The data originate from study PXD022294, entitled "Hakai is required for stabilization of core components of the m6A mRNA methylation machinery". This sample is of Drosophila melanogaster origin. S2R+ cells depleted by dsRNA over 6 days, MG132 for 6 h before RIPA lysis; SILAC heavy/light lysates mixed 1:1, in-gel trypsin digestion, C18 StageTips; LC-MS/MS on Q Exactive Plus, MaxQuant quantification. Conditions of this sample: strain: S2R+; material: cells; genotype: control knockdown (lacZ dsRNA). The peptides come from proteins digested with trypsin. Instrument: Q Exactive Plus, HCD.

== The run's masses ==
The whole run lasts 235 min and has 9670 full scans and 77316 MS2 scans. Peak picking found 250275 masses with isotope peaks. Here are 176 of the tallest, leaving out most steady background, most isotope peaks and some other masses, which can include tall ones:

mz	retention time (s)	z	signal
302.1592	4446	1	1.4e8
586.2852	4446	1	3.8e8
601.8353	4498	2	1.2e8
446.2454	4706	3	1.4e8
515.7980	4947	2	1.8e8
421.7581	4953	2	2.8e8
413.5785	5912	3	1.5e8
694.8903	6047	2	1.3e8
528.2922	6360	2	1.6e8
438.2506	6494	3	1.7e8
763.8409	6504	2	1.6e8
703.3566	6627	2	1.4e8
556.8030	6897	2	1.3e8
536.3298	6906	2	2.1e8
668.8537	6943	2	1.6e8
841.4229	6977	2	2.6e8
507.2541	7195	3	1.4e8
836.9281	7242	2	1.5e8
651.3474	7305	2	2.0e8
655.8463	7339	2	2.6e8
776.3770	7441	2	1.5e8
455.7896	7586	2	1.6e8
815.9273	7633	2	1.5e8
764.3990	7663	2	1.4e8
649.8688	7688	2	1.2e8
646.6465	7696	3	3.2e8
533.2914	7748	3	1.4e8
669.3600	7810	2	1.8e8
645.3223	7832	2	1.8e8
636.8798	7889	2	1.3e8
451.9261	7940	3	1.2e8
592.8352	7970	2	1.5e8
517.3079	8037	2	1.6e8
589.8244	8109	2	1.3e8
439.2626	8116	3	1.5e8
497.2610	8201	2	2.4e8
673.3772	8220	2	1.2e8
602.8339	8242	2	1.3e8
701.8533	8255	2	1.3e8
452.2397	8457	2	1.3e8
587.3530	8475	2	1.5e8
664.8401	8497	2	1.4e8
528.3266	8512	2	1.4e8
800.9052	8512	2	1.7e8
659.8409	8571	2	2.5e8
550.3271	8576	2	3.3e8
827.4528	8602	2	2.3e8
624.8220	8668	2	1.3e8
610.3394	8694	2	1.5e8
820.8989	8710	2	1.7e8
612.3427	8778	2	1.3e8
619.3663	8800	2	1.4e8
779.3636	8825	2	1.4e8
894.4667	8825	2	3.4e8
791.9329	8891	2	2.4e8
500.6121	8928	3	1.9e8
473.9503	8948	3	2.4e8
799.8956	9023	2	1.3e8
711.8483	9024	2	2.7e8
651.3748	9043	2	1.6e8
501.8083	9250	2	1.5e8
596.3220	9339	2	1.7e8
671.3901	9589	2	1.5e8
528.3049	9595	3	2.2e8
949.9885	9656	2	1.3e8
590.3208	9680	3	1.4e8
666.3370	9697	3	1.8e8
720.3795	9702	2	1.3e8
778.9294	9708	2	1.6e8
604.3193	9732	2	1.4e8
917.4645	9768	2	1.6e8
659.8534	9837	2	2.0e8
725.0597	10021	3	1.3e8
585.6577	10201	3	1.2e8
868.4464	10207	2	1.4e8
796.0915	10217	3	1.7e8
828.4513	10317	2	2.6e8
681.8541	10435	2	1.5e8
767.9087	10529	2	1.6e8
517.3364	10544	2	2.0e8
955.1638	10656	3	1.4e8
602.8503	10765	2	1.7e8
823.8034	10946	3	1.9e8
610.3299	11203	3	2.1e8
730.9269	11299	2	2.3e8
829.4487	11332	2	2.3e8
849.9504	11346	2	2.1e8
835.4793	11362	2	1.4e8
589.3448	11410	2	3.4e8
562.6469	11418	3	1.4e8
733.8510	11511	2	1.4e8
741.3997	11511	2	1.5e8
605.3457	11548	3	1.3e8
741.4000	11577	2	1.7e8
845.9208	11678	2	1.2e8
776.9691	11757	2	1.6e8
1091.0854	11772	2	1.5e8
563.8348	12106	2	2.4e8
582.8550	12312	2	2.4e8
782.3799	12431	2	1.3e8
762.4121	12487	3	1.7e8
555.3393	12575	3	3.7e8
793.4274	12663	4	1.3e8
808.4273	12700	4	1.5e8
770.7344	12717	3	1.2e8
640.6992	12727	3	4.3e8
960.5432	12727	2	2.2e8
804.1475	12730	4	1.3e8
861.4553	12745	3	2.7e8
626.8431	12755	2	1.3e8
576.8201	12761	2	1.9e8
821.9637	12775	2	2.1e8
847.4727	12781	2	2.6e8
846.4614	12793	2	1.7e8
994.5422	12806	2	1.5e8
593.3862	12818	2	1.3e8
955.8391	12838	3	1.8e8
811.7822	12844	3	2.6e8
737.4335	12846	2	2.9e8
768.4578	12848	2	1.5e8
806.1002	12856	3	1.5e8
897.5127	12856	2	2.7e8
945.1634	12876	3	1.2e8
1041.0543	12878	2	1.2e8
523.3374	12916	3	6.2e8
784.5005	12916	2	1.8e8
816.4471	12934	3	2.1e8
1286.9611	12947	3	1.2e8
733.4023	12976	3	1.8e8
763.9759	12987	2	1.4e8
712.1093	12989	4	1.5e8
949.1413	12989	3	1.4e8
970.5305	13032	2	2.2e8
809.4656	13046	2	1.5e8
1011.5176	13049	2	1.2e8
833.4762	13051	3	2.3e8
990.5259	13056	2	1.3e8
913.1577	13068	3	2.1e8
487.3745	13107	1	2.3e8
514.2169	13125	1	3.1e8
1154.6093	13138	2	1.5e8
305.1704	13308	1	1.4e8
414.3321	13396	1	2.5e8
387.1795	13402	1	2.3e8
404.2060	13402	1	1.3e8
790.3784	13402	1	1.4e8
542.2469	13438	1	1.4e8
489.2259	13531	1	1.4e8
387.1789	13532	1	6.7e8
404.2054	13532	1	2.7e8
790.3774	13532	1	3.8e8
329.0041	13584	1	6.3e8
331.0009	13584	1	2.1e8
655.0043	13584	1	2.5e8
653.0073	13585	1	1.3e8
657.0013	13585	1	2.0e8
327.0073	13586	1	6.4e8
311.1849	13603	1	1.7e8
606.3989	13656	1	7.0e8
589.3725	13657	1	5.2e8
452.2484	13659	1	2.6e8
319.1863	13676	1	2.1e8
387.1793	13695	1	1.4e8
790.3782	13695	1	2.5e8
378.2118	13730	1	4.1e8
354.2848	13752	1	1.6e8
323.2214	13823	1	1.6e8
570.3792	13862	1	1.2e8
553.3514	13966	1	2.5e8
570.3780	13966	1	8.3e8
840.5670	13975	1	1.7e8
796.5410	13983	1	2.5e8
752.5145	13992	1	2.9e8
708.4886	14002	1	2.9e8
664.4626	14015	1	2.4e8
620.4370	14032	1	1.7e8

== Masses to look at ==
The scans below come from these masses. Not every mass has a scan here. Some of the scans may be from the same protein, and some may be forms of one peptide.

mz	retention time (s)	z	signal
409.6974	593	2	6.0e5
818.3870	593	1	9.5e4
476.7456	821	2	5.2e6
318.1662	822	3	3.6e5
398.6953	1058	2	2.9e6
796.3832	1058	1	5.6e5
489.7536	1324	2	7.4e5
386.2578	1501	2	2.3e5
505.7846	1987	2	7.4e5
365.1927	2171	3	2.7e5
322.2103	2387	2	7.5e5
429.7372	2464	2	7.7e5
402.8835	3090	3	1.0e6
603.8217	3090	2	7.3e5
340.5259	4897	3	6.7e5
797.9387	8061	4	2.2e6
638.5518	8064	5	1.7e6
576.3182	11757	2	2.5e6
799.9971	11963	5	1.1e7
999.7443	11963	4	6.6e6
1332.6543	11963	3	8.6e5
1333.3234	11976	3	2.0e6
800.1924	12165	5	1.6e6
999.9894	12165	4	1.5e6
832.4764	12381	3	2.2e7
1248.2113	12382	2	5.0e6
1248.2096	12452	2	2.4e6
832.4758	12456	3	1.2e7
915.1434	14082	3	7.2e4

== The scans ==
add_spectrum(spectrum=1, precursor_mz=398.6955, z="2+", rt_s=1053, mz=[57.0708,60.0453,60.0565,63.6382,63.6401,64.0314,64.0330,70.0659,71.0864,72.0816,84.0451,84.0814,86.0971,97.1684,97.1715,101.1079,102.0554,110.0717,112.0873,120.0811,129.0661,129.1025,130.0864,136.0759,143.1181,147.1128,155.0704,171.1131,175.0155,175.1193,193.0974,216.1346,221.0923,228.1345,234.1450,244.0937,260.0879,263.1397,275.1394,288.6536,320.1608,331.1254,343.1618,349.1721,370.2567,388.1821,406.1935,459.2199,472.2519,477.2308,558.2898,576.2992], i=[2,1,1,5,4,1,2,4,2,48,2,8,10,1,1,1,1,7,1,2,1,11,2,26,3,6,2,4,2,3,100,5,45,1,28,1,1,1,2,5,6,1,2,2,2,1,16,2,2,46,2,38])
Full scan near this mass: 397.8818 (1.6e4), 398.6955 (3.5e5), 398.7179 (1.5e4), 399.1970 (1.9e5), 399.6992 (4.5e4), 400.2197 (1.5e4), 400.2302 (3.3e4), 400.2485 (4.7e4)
Ranking: {"GYVAGDSK": "secure, 99%"}
Interpreted peaks:
193.0974,a2
72.0816,imm(V)
477.2308,y5
221.0923,b2
576.2992,y6
234.1450,y2
136.0759,imm(Y)
406.1935,y4
129.1025,y1-H2O
84.0814,imm(K-NH3)
320.1608,b3
147.1128,y1
288.6536,y6(2+)
216.1346,y2-H2O
171.1131,internal VA
143.1181,internal VA-CO
349.1721,y3
343.1618,internal VAGD
130.0864,y1-NH3
459.2199,y5-H2O
558.2898,y6-H2O
101.1079,imm(K)
129.0661,internal AG
244.0937,internal AGD
331.1254,internal AGDS
228.1345,internal VAG
260.0879,internal GDS
388.1821,y4-H2O
263.1397,internal YV
60.0453,imm(S)

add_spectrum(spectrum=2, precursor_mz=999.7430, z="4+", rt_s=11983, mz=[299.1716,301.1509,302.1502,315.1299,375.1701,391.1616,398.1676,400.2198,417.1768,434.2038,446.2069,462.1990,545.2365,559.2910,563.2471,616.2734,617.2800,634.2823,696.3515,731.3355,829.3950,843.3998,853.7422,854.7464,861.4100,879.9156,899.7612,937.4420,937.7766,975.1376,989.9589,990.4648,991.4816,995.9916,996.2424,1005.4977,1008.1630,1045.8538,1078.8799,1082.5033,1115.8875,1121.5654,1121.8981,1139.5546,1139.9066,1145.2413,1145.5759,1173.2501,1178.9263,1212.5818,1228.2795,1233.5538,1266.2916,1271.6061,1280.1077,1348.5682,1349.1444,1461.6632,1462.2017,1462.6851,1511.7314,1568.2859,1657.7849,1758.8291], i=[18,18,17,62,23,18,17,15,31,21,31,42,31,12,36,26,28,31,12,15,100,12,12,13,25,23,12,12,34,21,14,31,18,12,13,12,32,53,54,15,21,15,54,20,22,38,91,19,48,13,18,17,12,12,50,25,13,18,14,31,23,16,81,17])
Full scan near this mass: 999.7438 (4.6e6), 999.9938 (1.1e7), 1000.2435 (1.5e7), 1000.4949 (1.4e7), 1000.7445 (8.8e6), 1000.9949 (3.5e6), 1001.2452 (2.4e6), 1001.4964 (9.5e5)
Ranking: {"GAADFTAQVIVLNHPGQIANGYTPVLDC[Nethylmaleimide]HTAHIAC[Nethylmaleimide]K": "secure, 99%"}
Interpreted peaks:
829.3950,y13(2+)
1145.5759,y30(3+) M+1
1657.7849,y13
315.1299,b4
1121.8981,y29(3+) M+1
1078.8799,y28(3+)
1045.8538,y27(3+)
1280.1077,y22(2+)
1178.9263,y31(3+)
462.1990,b5
1145.2413,y30(3+)
563.2471,b6
937.7766,y24(3+) M+1
1008.1630,y26(3+)
545.2365,b6-H2O
446.2069,y3
990.4648,y16(2+) M+1
634.2823,b7
617.2800,y9(2+)
616.2734,b7-H2O
1348.5682,y10
861.4100,b9
1511.7314,y26(2+)
375.1701,y2
879.9156,y14(2+)
434.2038,a5
975.1376,y25(3+)
1461.6632,y11
301.1509,internal TAQ
299.1716,internal AQV
1758.8291,y14
1233.5538,y9
1568.2859,y27(2+)
400.2198,internal TAQV
1082.5033,y18(2+)
1121.5654,y29(3+)
731.3355,y11(2+)
1462.2017,y25(2+)
989.9589,y16(2+)
1266.2916,y33(3+)
1271.6061,y22-NH3(2+)
853.7422,y22(3+)
696.3515,y5
937.4420,y24(3+)
843.3998,b9-H2O
559.2910,y4
1005.4977,y8

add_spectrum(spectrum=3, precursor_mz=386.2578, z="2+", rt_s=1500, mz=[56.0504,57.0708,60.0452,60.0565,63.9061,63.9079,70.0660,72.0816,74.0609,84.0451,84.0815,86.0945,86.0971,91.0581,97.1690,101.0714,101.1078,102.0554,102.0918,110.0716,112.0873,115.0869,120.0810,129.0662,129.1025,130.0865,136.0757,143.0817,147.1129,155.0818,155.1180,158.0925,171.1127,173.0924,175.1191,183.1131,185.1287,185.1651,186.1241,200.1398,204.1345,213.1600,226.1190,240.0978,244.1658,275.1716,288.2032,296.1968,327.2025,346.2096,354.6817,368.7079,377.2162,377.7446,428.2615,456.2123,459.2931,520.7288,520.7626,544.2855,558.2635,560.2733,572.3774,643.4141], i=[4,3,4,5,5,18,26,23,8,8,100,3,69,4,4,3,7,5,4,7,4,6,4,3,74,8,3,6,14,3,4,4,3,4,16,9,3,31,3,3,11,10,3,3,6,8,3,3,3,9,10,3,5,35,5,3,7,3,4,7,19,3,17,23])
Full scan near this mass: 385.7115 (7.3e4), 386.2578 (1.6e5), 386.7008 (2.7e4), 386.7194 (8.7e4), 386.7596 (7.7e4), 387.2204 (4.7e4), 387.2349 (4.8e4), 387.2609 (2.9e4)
Ranking: {"KALIAAGK": "secure, 99%"}
Interpreted peaks:
84.0815,imm(K-NH3)
129.1025,y1-H2O
86.0971,imm(L/I)
377.7446,parent-NH3(2+)
643.4141,y7
572.3774,y6
147.1129,y1
204.1345,y2
183.1131,b2-NH3
346.2096,y4
130.0865,y1-NH3
275.1716,y3
459.2931,y5
101.1078,a1
296.1968,b3-NH3
186.1241,y2-H2O
200.1398,b2

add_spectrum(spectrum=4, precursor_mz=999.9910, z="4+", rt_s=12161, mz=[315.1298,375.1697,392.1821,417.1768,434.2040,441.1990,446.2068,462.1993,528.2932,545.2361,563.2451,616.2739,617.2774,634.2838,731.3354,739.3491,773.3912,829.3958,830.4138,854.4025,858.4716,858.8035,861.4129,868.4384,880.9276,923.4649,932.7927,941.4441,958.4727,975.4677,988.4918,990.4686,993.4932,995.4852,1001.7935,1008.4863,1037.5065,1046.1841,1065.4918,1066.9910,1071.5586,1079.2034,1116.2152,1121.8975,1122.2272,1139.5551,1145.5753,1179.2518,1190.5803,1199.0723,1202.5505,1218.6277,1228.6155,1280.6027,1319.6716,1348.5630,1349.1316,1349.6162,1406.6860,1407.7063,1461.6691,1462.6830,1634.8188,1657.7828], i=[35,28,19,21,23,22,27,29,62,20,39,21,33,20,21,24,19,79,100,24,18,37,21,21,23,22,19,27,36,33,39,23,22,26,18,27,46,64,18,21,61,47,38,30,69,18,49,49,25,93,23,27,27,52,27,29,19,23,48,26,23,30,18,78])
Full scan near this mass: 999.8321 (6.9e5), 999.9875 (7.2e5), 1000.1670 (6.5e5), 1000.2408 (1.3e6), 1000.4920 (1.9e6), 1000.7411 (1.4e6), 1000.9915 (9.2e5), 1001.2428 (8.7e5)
Relative to scan 2, this peptide measures about 0.99 Da heavier. Recurring here: scan 2's y2, y3, y9(2+), y10, y11, y11(2+), y13 and y13(2+). Moved by the same mass, divided by the ion's charge: scan 2's y22(2+) to 1280.6027, y25(2+) to 1462.6830, y25(3+) to 975.4677, y26(3+) to 1008.4863, y27(3+) to 1046.1841.
Ranking: {"GAADFTAQVIVLNHPGQIAN[Deamidated]GYTPVLDC[Nethylmaleimide]HTAHIAC[Nethylmaleimide]K": "favoured, 70%", "GAADFTAQVIVLNHPGQ[Deamidated]IANGYTPVLDC[Nethylmaleimide]HTAHIAC[Nethylmaleimide]K": "outside chance, 10%"}
Interpreted peaks under the best match:
829.3958,y13(2+)
1657.7828,y13
1122.2272,y29(3+) M+1
1046.1841,y27(3+)
1280.6027,y22(2+)
1145.5753,y30(3+)
1179.2518,y31(3+)
1079.2034,y28(3+)
563.2451,b6
315.1298,b4
975.4677,y25(3+)
617.2774,y9(2+)
1121.8975,y29(3+)
1462.6830,y25(2+)
462.1993,b5
1348.5630,y10
375.1697,y2
446.2068,y3
1008.4863,y26(3+)
995.4852,parent-H2O(4+)
1461.6691,y11
434.2040,a5
731.3354,y11(2+)
868.4384,y7
616.2739,b7-H2O
861.4129,b9
634.2838,b7
545.2361,b6-H2O
1349.1316,y23(2+)

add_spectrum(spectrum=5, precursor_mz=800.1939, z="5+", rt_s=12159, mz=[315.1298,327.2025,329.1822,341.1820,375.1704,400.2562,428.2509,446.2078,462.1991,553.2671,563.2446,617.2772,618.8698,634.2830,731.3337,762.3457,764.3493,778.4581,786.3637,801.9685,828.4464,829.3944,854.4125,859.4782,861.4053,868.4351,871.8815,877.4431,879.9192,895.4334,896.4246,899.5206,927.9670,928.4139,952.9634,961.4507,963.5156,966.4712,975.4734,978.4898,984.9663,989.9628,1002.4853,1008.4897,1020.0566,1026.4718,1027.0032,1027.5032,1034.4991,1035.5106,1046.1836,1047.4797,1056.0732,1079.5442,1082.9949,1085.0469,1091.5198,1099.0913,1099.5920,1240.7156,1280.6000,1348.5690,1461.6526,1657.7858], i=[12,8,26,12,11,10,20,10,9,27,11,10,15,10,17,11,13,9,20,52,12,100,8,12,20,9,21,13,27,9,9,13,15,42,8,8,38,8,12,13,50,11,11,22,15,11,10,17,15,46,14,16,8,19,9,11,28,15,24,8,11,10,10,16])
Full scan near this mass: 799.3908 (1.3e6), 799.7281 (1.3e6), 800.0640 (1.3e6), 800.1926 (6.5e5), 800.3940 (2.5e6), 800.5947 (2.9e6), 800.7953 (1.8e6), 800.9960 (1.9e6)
Relative to scan 2, the neutral mass is about 0.99 Da heavier. Shared peaks include scan 2's y9(2+), y10, y11, y11(2+), y13, y13(2+), y14(2+) and y16(2+). Shifted by that mass, divided by the ion's charge: that scan's y18(2+) to 1082.9949, y22(2+) to 1280.6000, y25(3+) to 975.4734, y26(3+) to 1008.4897, y27(3+) to 1046.1836.
Ranking: {"GAADFTAQVIVLNHPGQIAN[Deamidated]GYTPVLDC[Nethylmaleimide]HTAHIAC[Nethylmaleimide]K": "secure, 98%"}
Interpreted peaks:
829.3944,y13(2+)
553.2671,y13(3+)
879.9192,y14(2+)
1008.4897,y26(3+)
861.4053,b9
731.3337,y11(2+)
1657.7858,y13
1047.4797,y17(2+)
1046.1836,y27(3+)
315.1298,b4
975.4734,y25(3+)
375.1704,y2
762.3457,b8
563.2446,b6
1280.6000,y22(2+)
989.9628,y16(2+)
1461.6526,y11
634.2830,b7
446.2078,y3
617.2772,y9(2+)
1348.5690,y10
1082.9949,y18(2+)
462.1991,b5
868.4351,y7
961.4507,y15(2+)
327.2025,internal VLN

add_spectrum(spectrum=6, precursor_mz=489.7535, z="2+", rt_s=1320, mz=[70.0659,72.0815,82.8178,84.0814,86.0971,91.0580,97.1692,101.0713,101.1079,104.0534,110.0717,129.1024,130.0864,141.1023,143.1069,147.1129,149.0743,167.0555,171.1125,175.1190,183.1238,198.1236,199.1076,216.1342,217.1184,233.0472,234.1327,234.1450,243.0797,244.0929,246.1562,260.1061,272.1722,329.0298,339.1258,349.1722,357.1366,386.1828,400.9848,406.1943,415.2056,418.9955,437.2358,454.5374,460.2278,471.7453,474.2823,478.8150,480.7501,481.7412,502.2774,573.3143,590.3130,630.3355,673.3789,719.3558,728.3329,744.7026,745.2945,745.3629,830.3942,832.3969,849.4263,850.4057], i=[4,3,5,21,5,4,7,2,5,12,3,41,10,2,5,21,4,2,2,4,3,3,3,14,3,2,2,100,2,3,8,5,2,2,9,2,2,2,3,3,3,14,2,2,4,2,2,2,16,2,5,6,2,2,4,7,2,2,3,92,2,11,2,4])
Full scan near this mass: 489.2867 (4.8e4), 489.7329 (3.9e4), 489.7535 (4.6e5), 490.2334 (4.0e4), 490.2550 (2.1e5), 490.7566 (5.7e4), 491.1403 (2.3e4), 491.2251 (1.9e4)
Compared with scan 1, this peptide measures about 182.12 Da heavier. Recurring here: that scan's y1, y2, y3 and y4. Moved by the same mass: scan 1's b3 to 502.2774 (b4 here).
Ranking: {"[Delta:H(2)C(2)]-RGYVAGDSK": "probable, 85%"}
Interpreted peaks:
234.1450,y2
745.3629,b7
129.1024,y1-H2O
84.0814,imm(K-NH3)
147.1129,y1
480.7501,parent-H2O(2+)
216.1342,y2-H2O
832.3969,b8
130.0864,y1-NH3
573.3143,b5
502.2774,b4
101.1079,imm(K)
183.1238,b1
217.1184,y2-NH3
72.0815,imm(V)
244.0929,internal AGD
406.1943,y4
474.2823,a4
171.1125,internal VA
630.3355,b6
386.1828,b3-NH3
349.1722,y3
728.3329,b7-NH3

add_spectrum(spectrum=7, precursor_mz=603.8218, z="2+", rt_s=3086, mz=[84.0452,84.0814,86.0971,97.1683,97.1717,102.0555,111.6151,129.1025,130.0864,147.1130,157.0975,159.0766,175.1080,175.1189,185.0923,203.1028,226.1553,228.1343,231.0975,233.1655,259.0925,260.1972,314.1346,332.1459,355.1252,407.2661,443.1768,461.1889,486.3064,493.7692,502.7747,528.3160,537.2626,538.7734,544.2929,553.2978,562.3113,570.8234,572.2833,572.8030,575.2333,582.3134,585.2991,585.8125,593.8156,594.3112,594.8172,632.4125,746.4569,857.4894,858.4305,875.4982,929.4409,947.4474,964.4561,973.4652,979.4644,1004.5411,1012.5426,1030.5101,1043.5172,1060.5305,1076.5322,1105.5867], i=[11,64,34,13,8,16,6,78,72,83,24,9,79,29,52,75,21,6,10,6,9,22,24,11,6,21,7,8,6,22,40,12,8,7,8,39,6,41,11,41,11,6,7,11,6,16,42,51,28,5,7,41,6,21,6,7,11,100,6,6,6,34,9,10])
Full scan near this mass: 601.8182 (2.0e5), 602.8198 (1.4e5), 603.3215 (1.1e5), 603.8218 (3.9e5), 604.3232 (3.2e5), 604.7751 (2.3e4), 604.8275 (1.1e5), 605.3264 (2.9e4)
Ranking: {"TTEENPKFIK": "secure, 99%"}
Interpreted peaks:
1004.5411,y8
147.1130,y1
175.1080,a2
129.1025,y1-H2O
203.1028,b2
130.0864,y1-NH3
84.0814,imm(K-NH3)
185.0923,b2-H2O
632.4125,y5
594.8172,parent-H2O(2+)
875.4982,y7
502.7747,y8(2+)
553.2978,y9(2+)
86.0971,imm(L/I)
1060.5305,b9
746.4569,y6
314.1346,b3-H2O
493.7692,y8-H2O(2+)
260.1972,y2
226.1553,internal PK
947.4474,b8
407.2661,y3
102.0555,imm(E)
84.0452,imm(E-H2O)
575.2333,b5
332.1459,b3
1105.5867,y9
231.0975,internal TE
259.0925,internal EE
544.2929,y9-H2O(2+)
461.1889,b4
443.1768,b4-H2O
486.3064,internal PKFI
929.4409,b8-H2O
857.4894,y7-H2O

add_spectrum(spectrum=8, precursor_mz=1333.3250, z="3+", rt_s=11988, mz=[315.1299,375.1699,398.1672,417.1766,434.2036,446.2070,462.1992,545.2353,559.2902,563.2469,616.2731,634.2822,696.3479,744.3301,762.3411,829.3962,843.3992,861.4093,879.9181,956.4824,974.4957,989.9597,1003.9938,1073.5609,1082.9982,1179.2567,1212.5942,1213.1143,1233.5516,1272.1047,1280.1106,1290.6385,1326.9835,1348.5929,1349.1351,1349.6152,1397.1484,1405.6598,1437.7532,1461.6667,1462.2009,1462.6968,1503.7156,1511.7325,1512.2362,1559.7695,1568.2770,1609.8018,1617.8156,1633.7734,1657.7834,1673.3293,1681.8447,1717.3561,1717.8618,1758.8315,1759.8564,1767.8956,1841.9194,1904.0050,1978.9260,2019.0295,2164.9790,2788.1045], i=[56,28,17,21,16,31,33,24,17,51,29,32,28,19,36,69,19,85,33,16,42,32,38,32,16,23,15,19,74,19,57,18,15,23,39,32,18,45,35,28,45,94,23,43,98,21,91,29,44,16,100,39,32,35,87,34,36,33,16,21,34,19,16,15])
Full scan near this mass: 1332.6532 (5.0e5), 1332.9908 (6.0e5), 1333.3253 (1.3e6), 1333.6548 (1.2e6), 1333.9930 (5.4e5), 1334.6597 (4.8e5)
Ranking: {"GAADFTAQVIVLNHPGQIANGYTPVLDC[Nethylmaleimide]HTAHIAC[Nethylmaleimide]K isolated at M+2": "secure, 99%"}
Interpreted peaks:
1657.7834,y13
1512.2362,y26(2+) M+1
1462.6968,y25(2+) M+1
1568.2770,y27(2+)
1717.8618,y30(2+) M+1
861.4093,b9
1233.5516,y9
829.3962,y13(2+)
1280.1106,y22(2+)
315.1299,b4
563.2469,b6
1405.6598,y24(2+)
1462.2009,y25(2+)
1617.8156,y28(2+)
1511.7325,y26(2+)
974.4957,b10
1673.3293,y29-NH3(2+)
762.3411,b8
1717.3561,y30(2+)
1437.7532,b14
1978.9260,y16
1758.8315,y14
462.1992,b5
1767.8956,y31(2+)
879.9181,y14(2+)
634.2822,b7
989.9597,y16(2+)
1681.8447,y29(2+)
1073.5609,b11
446.2070,y3
616.2731,b7-H2O
1461.6667,y11
375.1699,y2
696.3479,y5
545.2353,b6-H2O
1904.0050,b19
1559.7695,y27-NH3(2+)
843.3992,b9-H2O
744.3301,b8-H2O
1397.1484,y24-NH3(2+)
559.2902,y4
956.4824,b10-H2O
434.2036,a5
1326.9835,parent-NH3(3+)

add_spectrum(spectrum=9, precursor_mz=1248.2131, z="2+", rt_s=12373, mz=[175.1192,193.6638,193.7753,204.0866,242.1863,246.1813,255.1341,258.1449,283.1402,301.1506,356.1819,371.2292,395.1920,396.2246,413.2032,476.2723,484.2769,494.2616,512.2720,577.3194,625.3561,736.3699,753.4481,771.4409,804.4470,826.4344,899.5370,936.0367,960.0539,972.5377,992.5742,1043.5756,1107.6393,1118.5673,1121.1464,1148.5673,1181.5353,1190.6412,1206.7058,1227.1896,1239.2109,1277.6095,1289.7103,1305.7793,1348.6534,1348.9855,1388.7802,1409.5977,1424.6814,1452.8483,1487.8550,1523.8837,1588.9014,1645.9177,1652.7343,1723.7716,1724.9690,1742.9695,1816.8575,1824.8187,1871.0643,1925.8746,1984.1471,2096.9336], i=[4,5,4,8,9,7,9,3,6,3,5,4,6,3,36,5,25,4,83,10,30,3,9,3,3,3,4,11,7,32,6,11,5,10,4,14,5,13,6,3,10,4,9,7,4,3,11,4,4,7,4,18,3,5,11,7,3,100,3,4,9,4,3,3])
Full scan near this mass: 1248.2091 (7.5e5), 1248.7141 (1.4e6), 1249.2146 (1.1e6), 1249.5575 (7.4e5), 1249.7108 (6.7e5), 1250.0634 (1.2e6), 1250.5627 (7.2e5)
Ranking: {"[Delta:H(2)C(2)]-VETGVLKPGTVVVFAPANITTEVK": "probable, 90%"}
Interpreted peaks:
1742.9695,y17
512.2720,b5
413.2032,b4
972.5377,y9
625.3561,b6
484.2769,a5
1523.8837,b15
1190.6412,y11
936.0367,y18(2+)
1043.5756,y10
1388.7802,y13
577.3194,y5
1239.2109,parent-H2O(2+)
1289.7103,y12
242.1863,internal LK
255.1341,b2
1871.0643,y18
753.4481,b7
960.0539,b19(2+)
1305.7793,b13
246.1813,y2
1452.8483,b14
992.5742,y19(2+)
395.1920,b4-H2O
1206.7058,b12
283.1402,internal PAN
1107.6393,b11
476.2723,y4
1645.9177,y16
356.1819,b3
371.2292,internal TGVL
1487.8550,y14
1121.1464,y22(2+)
494.2616,b5-H2O
258.1449,internal TGV
1588.9014,y15
1724.9690,y17-H2O
1984.1471,y19
396.2246,internal PANI
804.4470,y7

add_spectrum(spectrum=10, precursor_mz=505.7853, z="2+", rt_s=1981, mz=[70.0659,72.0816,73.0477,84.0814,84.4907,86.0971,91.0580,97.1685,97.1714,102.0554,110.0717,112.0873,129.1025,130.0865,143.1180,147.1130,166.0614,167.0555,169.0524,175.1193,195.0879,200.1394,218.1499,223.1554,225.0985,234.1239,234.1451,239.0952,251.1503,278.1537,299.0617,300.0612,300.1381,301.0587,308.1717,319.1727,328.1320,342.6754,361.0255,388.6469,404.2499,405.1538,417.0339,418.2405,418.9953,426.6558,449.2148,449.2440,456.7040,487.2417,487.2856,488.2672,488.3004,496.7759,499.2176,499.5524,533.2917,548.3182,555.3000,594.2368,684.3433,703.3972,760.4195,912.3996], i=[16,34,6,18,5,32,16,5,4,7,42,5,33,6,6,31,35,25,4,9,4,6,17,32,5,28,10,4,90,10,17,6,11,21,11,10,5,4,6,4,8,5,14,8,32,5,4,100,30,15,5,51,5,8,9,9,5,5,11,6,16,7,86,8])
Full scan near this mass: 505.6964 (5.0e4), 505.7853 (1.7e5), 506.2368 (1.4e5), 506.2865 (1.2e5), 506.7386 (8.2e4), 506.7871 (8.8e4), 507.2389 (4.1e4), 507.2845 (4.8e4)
Ranking: {"LHGAVESVAK": "secure, 99%"}
Interpreted peaks:
449.2440,y9(2+)
251.1503,b2
760.4195,y8
110.0717,imm(H)
72.0816,imm(V)
129.1025,y1-H2O
86.0971,imm(L/I)
223.1554,a2
147.1130,y1
84.0814,imm(K-NH3)
218.1499,y2
308.1717,b3
496.7759,parent-H2O(2+)
404.2499,y4
703.3972,y7
102.0554,imm(E)
130.0865,y1-NH3
200.1394,y2-H2O
533.2917,y5
195.0879,internal HG
Probably co-isolated: VC[Nethylmaleimide]EHVGSR/2 at m/z 506.24, with y1 175.1193, y3 319.1727, b2 328.1320, y4 418.2405, y5 555.3000, b4 594.2368, y6 684.3433, y7 912.3996

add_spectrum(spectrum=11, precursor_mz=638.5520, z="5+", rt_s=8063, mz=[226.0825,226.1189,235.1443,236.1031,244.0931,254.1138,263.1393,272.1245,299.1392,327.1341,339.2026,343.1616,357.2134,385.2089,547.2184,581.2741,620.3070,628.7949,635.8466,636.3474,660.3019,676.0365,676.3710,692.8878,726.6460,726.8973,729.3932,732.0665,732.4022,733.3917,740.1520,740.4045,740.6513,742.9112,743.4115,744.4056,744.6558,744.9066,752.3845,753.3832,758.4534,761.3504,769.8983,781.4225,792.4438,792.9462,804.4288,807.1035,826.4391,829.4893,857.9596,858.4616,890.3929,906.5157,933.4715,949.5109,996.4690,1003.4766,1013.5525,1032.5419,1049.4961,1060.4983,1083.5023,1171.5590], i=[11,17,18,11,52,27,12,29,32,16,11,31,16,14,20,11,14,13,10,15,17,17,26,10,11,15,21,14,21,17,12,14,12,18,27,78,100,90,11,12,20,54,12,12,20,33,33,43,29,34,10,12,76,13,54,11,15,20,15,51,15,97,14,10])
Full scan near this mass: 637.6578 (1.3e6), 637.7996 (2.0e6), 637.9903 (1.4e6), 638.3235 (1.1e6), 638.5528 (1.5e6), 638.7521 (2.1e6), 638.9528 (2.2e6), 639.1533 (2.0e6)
Ranking: {"TIAELNKPGAPAPTLKENAGEASVANLDKLR": "probable, 90%"}
Interpreted peaks:
807.1035,y24(3+)
829.4893,y7
676.3710,y19(3+) M+1
732.4022,y21(3+) M+1
729.3932,y14(2+)
758.4534,y6
676.0365,y19(3+)
1013.5525,y19(2+)
732.0665,y21(3+)
858.4616,y16(2+) M+1
339.2026,y9(3+)
857.9596,y16(2+)

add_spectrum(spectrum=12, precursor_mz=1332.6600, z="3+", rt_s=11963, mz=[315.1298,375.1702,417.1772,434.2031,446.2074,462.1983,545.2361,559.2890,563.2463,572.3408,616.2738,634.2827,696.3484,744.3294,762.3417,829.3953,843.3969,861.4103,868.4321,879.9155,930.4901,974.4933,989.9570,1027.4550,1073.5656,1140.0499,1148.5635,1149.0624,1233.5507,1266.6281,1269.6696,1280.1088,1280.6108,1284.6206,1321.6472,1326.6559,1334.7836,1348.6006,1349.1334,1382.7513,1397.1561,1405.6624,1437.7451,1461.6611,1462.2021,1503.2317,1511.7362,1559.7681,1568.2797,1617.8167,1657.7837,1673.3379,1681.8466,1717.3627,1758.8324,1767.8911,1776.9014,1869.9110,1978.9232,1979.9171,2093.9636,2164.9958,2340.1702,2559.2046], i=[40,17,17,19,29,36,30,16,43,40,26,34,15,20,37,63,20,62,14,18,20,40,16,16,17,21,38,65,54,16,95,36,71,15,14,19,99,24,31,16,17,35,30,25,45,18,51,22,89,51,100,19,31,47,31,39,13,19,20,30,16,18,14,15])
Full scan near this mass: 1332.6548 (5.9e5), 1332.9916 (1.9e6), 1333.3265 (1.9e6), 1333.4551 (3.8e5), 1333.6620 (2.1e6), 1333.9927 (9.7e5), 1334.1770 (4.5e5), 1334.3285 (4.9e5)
The same neutral mass as scan 2, at another charge and at about the same time. Recurring here: that scan's y13(2+), y14, y14(2+), y16(2+), y22(2+), y25(2+), y26(2+) and y27(2+).
Ranking: {"GAADFTAQVIVLNHPGQIANGYTPVLDC[Nethylmaleimide]HTAHIAC[Nethylmaleimide]K": "secure, 99%"}
Interpreted peaks:
1657.7837,y13
1568.2797,y27(2+)
1280.6108,y22(2+) M+1
829.3953,y13(2+)
861.4103,b9
1233.5507,y9
1511.7362,y26(2+)
1617.8167,y28(2+)
1717.3627,y30(2+)
1462.2021,y25(2+)
563.2463,b6
315.1298,b4
974.4933,b10
1767.8911,y31(2+)
762.3417,b8
462.1983,b5
1280.1088,y22(2+)
1405.6624,y24(2+)
634.2827,b7
1681.8466,y29(2+)
1758.8324,y14
1979.9171,y16 M+1
1437.7451,b14
545.2361,b6-H2O
446.2074,y3
616.2738,b7-H2O
1461.6611,y11
1559.7681,y27-NH3(2+)
843.3969,b9-H2O
744.3294,b8-H2O
1978.9232,y16
1326.6559,parent-H2O(3+)
1673.3379,y29-NH3(2+)
434.2031,a5
1503.2317,y26-NH3(2+)
879.9155,y14(2+)
1073.5656,b11
1397.1561,y24-NH3(2+)
375.1702,y2
989.9570,y16(2+)
559.2890,y4
696.3484,y5
2559.2046,y22
868.4321,y7

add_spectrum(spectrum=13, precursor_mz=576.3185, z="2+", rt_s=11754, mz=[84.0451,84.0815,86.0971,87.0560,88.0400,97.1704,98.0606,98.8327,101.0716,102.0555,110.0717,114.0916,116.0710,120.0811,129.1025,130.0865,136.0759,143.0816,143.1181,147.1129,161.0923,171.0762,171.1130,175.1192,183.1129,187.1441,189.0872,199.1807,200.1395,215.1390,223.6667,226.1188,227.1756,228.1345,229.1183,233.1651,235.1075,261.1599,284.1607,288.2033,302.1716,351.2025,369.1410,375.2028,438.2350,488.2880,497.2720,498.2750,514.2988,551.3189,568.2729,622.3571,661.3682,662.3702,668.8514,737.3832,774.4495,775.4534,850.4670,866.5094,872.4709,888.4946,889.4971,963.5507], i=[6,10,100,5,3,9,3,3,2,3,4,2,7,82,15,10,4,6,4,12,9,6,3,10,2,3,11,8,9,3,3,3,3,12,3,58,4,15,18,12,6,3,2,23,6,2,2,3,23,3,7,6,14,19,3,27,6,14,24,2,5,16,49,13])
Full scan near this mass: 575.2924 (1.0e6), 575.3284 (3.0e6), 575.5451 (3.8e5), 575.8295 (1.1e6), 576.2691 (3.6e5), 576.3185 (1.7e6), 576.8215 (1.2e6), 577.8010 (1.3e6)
Ranking: {"STLLDALSGFK": "secure, 99%"}
Interpreted peaks:
86.0971,imm(L/I)
120.0811,imm(F)
737.3832,y7
850.4670,y8
284.1607,b3-H2O
129.1025,y1-H2O
963.5507,y9
147.1129,y1
189.0872,b2
130.0865,y1-NH3
84.0815,imm(K-NH3)
161.0923,a2
199.1807,internal LL-CO
438.2350,y4
622.3571,y6
171.0762,b2-H2O
302.1716,b3
215.1390,internal TL
187.1441,internal TL-CO
227.1756,internal LL
229.1183,internal LD
351.2025,y3
551.3189,y5
88.0400,imm(D)
Probably co-isolated: FINLFPEIR/2 at m/z 574.83, with y1 175.1192, b2 261.1599, y2 288.2033, b3 375.2028, b4 488.2880, y4 514.2988, y5 661.3682, y6 774.4495, y7 888.4946

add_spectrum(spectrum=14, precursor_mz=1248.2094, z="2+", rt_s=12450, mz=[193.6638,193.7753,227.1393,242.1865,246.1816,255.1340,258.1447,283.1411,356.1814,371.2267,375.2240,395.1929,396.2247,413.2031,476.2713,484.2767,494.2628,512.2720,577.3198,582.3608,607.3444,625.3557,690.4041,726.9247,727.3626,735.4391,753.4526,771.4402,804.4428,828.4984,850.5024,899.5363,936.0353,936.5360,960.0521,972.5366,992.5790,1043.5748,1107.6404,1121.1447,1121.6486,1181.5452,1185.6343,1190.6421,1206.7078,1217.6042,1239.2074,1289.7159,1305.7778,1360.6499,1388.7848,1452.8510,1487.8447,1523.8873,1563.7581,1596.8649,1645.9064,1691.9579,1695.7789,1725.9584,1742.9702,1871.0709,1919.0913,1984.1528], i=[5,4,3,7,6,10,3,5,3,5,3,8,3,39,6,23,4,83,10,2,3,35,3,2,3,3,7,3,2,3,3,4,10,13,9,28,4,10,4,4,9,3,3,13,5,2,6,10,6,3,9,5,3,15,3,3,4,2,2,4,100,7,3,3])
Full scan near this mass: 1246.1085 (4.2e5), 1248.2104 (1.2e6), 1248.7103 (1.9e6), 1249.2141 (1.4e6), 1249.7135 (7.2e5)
Same precursor as scan 9. Shared peaks include that scan's y14, y16, y17, y18, y18(2+), y19, y19(2+) and y22(2+).
Ranking: {"[Delta:H(2)C(2)]-VETGVLKPGTVVVFAPANITTEVK": "probable, 90%"}
Interpreted peaks:
1742.9702,y17
512.2720,b5
413.2031,b4
625.3557,b6
972.5366,y9
484.2767,a5
1523.8873,b15
936.5360,y18(2+) M+1
1190.6421,y11
255.1340,b2
1289.7159,y12
1043.5748,y10
577.3198,y5
936.0353,y18(2+)
1388.7848,y13
1121.6486,y22(2+) M+1
960.0521,b19(2+)
395.1929,b4-H2O
1871.0709,y18
753.4526,b7
242.1865,internal LK
1239.2074,parent-H2O(2+)
246.1816,y2
476.2713,y4
1305.7778,b13
1206.7078,b12
371.2267,internal TGVL
1452.8510,b14
283.1411,internal PAN
1121.1447,y22(2+)
494.2628,b5-H2O
1645.9064,y16
1107.6404,b11
992.5790,y19(2+)
1984.1528,y19
1487.8447,y14
735.4391,b7-H2O
356.1814,b3
227.1393,a2
396.2247,internal PANI
690.4041,y6
1919.0913,b19
258.1447,internal TGV
850.5024,b8
375.2240,y3
607.3444,b6-H2O
804.4428,y7
726.9247,b14(2+)

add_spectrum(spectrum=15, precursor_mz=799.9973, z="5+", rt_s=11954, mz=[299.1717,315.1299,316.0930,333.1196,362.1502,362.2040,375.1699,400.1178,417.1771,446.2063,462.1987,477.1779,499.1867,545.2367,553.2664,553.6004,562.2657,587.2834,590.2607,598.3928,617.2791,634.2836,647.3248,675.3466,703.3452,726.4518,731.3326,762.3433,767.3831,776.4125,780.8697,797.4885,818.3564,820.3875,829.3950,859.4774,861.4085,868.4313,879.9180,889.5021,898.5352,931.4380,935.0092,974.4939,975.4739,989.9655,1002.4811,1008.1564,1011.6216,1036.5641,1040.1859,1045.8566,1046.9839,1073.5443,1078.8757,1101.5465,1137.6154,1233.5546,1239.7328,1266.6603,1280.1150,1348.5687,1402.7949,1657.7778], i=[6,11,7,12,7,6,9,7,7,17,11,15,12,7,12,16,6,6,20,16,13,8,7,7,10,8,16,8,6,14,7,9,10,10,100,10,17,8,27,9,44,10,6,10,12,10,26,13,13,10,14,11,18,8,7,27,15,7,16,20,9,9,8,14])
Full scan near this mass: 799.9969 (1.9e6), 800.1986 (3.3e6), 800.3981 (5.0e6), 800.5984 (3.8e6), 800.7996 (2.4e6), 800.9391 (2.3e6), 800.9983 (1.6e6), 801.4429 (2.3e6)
The same neutral mass as scan 2, at another charge and at about the same time. Shared peaks include scan 2's y13, y13(2+), y14(2+), y16(2+), y22(2+), y26(3+), y27(3+) and y28(3+).
Ranking: {"GAADFTAQVIVLNHPGQIANGYTPVLDC[Nethylmaleimide]HTAHIAC[Nethylmaleimide]K": "secure, 99%"}
Interpreted peaks:
829.3950,y13(2+)
879.9180,y14(2+)
1046.9839,y17(2+)
861.4085,b9
446.2063,y3
553.6004,y13(3+) M+1
731.3326,y11(2+)
1657.7778,y13
617.2791,y9(2+)
1008.1564,y26(3+)
553.2664,y13(3+)
1045.8566,y27(3+)
315.1299,b4
462.1987,b5
820.3875,y13-H2O(2+)
974.4939,b10
989.9655,y16(2+)
1348.5687,y10
1280.1150,y22(2+)
375.1699,y2
634.2836,b7
762.3433,b8
868.4313,y7
1078.8757,y28(3+)
545.2367,b6-H2O
1233.5546,y9
780.8697,y12(2+)
299.1717,internal AQV
767.3831,y6

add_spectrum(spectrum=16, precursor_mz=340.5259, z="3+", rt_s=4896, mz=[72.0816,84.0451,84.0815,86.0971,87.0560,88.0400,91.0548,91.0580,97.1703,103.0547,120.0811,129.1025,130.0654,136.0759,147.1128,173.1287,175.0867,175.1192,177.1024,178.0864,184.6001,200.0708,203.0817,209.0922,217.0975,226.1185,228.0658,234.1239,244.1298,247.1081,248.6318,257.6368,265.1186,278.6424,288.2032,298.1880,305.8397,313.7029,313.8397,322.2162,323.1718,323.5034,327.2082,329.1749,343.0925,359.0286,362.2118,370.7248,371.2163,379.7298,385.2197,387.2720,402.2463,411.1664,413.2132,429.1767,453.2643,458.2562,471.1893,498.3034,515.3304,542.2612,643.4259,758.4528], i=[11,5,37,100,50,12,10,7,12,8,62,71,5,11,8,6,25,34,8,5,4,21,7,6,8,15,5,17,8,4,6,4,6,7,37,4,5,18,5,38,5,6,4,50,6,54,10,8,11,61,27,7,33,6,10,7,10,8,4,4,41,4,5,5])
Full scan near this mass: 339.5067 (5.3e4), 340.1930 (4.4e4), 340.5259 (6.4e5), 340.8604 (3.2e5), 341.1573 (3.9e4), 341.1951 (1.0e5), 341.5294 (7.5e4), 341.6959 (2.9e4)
Ranking: {"NFDKLNIR": "secure, 99%"}
Interpreted peaks:
86.0971,imm(L/I)
120.0811,imm(F)
379.7298,y6(2+)
87.0560,a1
515.3304,y4
322.2162,y5(2+)
288.2032,y2
84.0815,imm(K-NH3)
175.1192,y1
402.2463,y3
385.2197,y3-NH3
313.7029,y5-NH3(2+)
234.1239,a2
88.0400,imm(D)
371.2163,y6-NH3(2+)
453.2643,y7(2+)
244.1298,internal DK
370.7248,y6-H2O(2+)
758.4528,y6
643.4259,y5
498.3034,y4-NH3

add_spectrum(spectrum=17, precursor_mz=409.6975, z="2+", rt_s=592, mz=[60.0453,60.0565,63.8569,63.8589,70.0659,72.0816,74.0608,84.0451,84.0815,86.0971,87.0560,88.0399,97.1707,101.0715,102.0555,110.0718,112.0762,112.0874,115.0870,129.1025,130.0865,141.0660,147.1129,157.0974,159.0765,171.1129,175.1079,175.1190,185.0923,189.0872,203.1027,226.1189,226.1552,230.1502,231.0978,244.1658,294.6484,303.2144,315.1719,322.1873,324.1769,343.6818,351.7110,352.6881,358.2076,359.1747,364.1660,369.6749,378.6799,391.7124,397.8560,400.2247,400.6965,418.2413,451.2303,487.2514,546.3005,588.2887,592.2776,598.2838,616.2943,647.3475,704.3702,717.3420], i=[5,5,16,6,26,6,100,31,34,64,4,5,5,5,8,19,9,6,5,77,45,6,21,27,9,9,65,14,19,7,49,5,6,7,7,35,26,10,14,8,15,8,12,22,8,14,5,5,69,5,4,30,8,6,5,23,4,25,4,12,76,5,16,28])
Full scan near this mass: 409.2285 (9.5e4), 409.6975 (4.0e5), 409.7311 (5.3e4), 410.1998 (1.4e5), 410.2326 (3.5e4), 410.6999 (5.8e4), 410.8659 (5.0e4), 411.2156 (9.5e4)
Against scan 7, the neutral mass is about 388.25 Da lighter. Shared peaks include that scan's b2 and y1. Shifted by that mass: that scan's y5 to 244.1658 (y2 here), y6 to 358.2076 (y3 here), y7 to 487.2514 (y4 here), y8 to 616.2943 (y5 here), y9 to 717.3420 (y6 here).
Ranking: {"TTEENPK": "secure, 99%"}
Interpreted peaks:
74.0608,a1
129.1025,y1-H2O
616.2943,y5
175.1079,a2
203.1027,b2
130.0865,y1-NH3
244.1658,y2
84.0815,imm(K-NH3)
84.0451,imm(E-H2O)
717.3420,y6
70.0659,imm(P)
487.2514,y4
147.1129,y1
185.0923,b2-H2O
359.1747,y6(2+)
598.2838,y5-H2O
358.2076,y3
102.0555,imm(E)
400.6965,parent-H2O(2+)
231.0978,internal TE
226.1552,y2-H2O
87.0560,imm(N)

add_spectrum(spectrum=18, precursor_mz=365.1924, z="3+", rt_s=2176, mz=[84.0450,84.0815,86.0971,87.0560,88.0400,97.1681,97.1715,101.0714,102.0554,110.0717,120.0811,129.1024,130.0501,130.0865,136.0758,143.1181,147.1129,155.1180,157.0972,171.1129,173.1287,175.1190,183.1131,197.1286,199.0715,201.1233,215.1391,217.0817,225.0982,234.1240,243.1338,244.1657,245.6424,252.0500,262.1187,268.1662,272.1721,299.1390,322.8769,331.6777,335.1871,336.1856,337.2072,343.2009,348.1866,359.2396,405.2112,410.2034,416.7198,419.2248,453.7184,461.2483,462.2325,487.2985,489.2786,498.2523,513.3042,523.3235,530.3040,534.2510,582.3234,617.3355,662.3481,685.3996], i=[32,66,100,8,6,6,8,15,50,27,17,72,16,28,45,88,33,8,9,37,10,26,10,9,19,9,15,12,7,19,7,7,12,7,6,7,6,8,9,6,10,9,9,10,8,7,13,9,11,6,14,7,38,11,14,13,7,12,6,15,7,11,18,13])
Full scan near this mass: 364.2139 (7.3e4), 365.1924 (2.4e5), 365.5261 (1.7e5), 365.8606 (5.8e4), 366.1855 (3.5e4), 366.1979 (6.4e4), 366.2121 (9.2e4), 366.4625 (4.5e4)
Ranking: {"AVNFKDASGGK": "secure, 99%"}
Interpreted peaks:
143.1181,a2
129.1024,y1-H2O
84.0815,imm(K-NH3)
462.2325,y9(2+)
171.1129,b2
147.1129,y1
130.0865,y1-NH3
662.3481,y7
120.0811,imm(F)
534.2510,y6
453.7184,y9-NH3(2+)
489.2786,internal VNFK
405.2112,y8(2+)
87.0560,imm(N)
348.1866,y4
331.6777,y7(2+)
419.2248,y5
88.0400,imm(D)

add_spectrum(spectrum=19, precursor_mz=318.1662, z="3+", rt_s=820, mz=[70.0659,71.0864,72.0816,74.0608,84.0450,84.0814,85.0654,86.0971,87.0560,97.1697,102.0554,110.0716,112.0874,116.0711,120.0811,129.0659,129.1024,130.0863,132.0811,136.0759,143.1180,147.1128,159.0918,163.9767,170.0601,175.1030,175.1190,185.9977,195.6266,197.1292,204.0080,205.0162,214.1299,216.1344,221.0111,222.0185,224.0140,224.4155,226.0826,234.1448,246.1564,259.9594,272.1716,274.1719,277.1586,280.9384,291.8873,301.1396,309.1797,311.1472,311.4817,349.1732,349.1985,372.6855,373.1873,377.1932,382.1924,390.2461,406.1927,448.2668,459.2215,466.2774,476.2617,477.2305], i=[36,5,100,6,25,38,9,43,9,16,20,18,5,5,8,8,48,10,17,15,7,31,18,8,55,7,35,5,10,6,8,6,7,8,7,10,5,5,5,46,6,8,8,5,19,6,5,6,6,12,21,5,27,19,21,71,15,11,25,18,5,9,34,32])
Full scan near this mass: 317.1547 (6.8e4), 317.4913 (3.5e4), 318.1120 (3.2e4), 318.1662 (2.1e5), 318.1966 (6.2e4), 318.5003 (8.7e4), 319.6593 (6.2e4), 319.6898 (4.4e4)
Compared with scan 6, the neutral mass is about 26.02 Da lighter. Recurring here: scan 6's y1, y2, y3 and y4. Shifted by that mass: that scan's b4 to 476.2617.
Ranking: {"RGYVAGDSK": "secure, 99%"}
Interpreted peaks:
72.0816,imm(V)
377.1932,b3
129.1024,y1-H2O
234.1448,y2
84.0814,imm(K-NH3)
476.2617,b4
477.2305,y5
147.1128,y1
349.1985,a3
406.1927,y4
448.2668,a4
136.0759,imm(Y)
130.0863,y1-NH3
216.1344,y2-H2O
214.1299,b2
74.0608,y1(2+)
459.2215,y5-H2O
349.1732,y3
112.0874,imm(R-NH3)

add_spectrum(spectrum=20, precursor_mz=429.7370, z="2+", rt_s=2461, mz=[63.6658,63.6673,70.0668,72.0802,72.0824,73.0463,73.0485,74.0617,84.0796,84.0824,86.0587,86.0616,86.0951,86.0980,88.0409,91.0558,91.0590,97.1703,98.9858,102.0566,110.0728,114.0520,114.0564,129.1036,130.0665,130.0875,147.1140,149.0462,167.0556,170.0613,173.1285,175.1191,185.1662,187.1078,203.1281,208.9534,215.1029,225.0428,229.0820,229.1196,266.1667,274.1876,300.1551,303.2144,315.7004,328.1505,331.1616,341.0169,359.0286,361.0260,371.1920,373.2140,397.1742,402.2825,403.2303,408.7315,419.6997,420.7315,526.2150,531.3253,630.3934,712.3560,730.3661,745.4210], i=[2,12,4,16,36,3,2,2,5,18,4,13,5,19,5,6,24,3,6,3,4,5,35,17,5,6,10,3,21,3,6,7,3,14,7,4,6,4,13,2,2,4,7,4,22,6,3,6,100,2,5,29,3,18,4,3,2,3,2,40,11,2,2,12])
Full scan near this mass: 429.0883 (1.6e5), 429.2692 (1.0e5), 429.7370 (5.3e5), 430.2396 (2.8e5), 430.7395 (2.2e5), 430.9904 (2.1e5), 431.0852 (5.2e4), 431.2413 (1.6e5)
Ranking: {"[Acetyl]-ADVEVRK": "secure, 99%"}
Interpreted peaks:
531.3253,y4
114.0564,b1
373.2140,y6(2+)
315.7004,y5(2+)
402.2825,y3
129.1036,y1-H2O
72.0802,imm(V)
229.0820,b2
745.4210,y6
630.3934,y5
147.1140,y1
300.1551,a3
328.1505,b3
130.0875,y1-NH3
84.0796,imm(K-NH3)
303.2144,y2
86.0587,a1
420.7315,parent-H2O(2+)
102.0566,imm(E)
712.3560,b6
266.1667,y4(2+)

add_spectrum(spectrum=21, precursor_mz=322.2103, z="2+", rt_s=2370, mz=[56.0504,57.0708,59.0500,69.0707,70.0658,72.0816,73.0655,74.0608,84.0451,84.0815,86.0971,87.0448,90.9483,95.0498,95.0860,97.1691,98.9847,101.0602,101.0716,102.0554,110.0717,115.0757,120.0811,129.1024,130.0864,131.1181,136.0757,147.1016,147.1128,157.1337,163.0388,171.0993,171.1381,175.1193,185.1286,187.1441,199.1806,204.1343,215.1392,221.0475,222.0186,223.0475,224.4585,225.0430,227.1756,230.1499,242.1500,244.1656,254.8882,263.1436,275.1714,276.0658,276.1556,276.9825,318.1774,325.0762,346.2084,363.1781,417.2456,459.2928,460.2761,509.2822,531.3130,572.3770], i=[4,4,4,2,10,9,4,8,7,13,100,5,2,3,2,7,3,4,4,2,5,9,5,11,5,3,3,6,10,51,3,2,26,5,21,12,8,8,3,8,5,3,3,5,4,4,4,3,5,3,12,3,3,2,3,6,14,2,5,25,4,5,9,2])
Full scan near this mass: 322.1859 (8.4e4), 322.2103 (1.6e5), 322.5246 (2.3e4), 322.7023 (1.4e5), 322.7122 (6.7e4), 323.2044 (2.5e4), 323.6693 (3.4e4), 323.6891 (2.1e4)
Relative to scan 3, this peptide measures about 128.09 Da lighter. Shared peaks include scan 3's y1, y2, y3, y4, y5 and y6.
Ranking: {"ALIAAGK": "secure, 99%"}
Interpreted peaks:
86.0971,imm(L/I)
157.1337,a2
459.2928,y5
185.1286,b2
346.2084,y4
84.0815,imm(K-NH3)
275.1714,y3
129.1024,y1-H2O
147.1128,y1
204.1343,y2
199.1806,internal LI-CO
130.0864,y1-NH3
230.1499,y5(2+)
227.1756,internal LI
572.3770,y6

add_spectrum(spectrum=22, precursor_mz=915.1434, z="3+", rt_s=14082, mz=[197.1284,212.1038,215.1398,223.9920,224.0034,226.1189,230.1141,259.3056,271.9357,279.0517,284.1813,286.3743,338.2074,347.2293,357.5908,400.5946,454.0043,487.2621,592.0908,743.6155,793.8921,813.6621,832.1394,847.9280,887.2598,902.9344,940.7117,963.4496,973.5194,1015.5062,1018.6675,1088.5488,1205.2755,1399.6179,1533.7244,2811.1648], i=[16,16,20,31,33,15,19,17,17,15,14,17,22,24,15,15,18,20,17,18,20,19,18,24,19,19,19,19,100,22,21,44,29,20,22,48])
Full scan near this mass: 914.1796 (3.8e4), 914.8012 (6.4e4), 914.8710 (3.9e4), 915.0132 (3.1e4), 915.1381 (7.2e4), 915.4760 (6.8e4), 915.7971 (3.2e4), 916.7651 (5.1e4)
Ranking: unassigned

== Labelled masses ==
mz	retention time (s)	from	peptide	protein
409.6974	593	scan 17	TTEENPK	eEF1alpha1
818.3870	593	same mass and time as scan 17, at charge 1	TTEENPK	eEF1alpha1
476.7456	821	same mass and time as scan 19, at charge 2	RGYVAGDSK	eEF1alpha1 (or a close relative)
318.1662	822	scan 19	RGYVAGDSK	eEF1alpha1 (or a close relative)
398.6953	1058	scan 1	GYVAGDSK	eEF1alpha1 (or a close relative)
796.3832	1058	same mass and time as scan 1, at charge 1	GYVAGDSK	eEF1alpha1 (or a close relative)
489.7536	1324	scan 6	[Delta:H(2)C(2)]-RGYVAGDSK	eEF1alpha1 (or a close relative)
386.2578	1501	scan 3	KALIAAGK	Nop60B
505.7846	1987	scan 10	LHGAVESVAK	Nop60B
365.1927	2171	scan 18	AVNFKDASGGK	eEF1alpha1
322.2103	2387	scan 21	ALIAAGK	Nop60B
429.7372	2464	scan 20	[Acetyl]-ADVEVRK	Nop60B
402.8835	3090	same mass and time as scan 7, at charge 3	TTEENPKFIK	eEF1alpha1
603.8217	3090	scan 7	TTEENPKFIK	eEF1alpha1
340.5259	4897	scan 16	NFDKLNIR	Nop60B
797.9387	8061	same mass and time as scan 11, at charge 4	TIAELNKPGAPAPTLKENAGEASVANLDKLR	SdhA
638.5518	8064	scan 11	TIAELNKPGAPAPTLKENAGEASVANLDKLR	SdhA
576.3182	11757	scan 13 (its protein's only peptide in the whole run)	STLLDALSGFK	SD06390p (Q960D7) (rests on one peptide)
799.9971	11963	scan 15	GAADFTAQVIVLNHPGQIANGYTPVLDC[Nethylmaleimide]HTAHIAC[Nethylmaleimide]K	eEF1alpha1 (or a close relative)
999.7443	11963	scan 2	GAADFTAQVIVLNHPGQIANGYTPVLDC[Nethylmaleimide]HTAHIAC[Nethylmaleimide]K	eEF1alpha1 (or a close relative)
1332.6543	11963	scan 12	GAADFTAQVIVLNHPGQIANGYTPVLDC[Nethylmaleimide]HTAHIAC[Nethylmaleimide]K	eEF1alpha1 (or a close relative)
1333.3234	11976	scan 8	GAADFTAQVIVLNHPGQIANGYTPVLDC[Nethylmaleimide]HTAHIAC[Nethylmaleimide]K isolated at M+2	eEF1alpha1 (or a close relative)
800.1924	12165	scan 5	GAADFTAQVIVLNHPGQIAN[Deamidated]GYTPVLDC[Nethylmaleimide]HTAHIAC[Nethylmaleimide]K	eEF1alpha1 (or a close relative)
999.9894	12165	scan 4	GAADFTAQVIVLNHPGQIAN[Deamidated]GYTPVLDC[Nethylmaleimide]HTAHIAC[Nethylmaleimide]K (uncertain)	eEF1alpha1 (or a close relative), if the peptide is right
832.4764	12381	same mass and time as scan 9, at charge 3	[Delta:H(2)C(2)]-VETGVLKPGTVVVFAPANITTEVK	eEF1alpha1
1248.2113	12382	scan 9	[Delta:H(2)C(2)]-VETGVLKPGTVVVFAPANITTEVK	eEF1alpha1
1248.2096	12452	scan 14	[Delta:H(2)C(2)]-VETGVLKPGTVVVFAPANITTEVK	eEF1alpha1
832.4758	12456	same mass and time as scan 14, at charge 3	[Delta:H(2)C(2)]-VETGVLKPGTVVVFAPANITTEVK	eEF1alpha1
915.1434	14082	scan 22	no label	-

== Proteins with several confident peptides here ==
- Scans 1, 2, 5, 6, 7, 8, 9, 12, 14, 15, 17, 18 and 19: 7 peptides of Elongation factor 1-alpha 1 (eEF1alpha1, P08736). These scans cover residues 267-290, 322-330, 336-371, 386-395 and 440-450 of its 463 residues. 3 of the peptides could also come from a close relative. Scan 4 may belong here too.
- Scans 3, 10, 16, 20 and 21: 5 peptides of H/ACA ribonucleoprotein complex subunit 4 (Nop60B, O44081). These scans cover residues 2-8, 56-63, 157-166 and 388-395 of its 508 residues.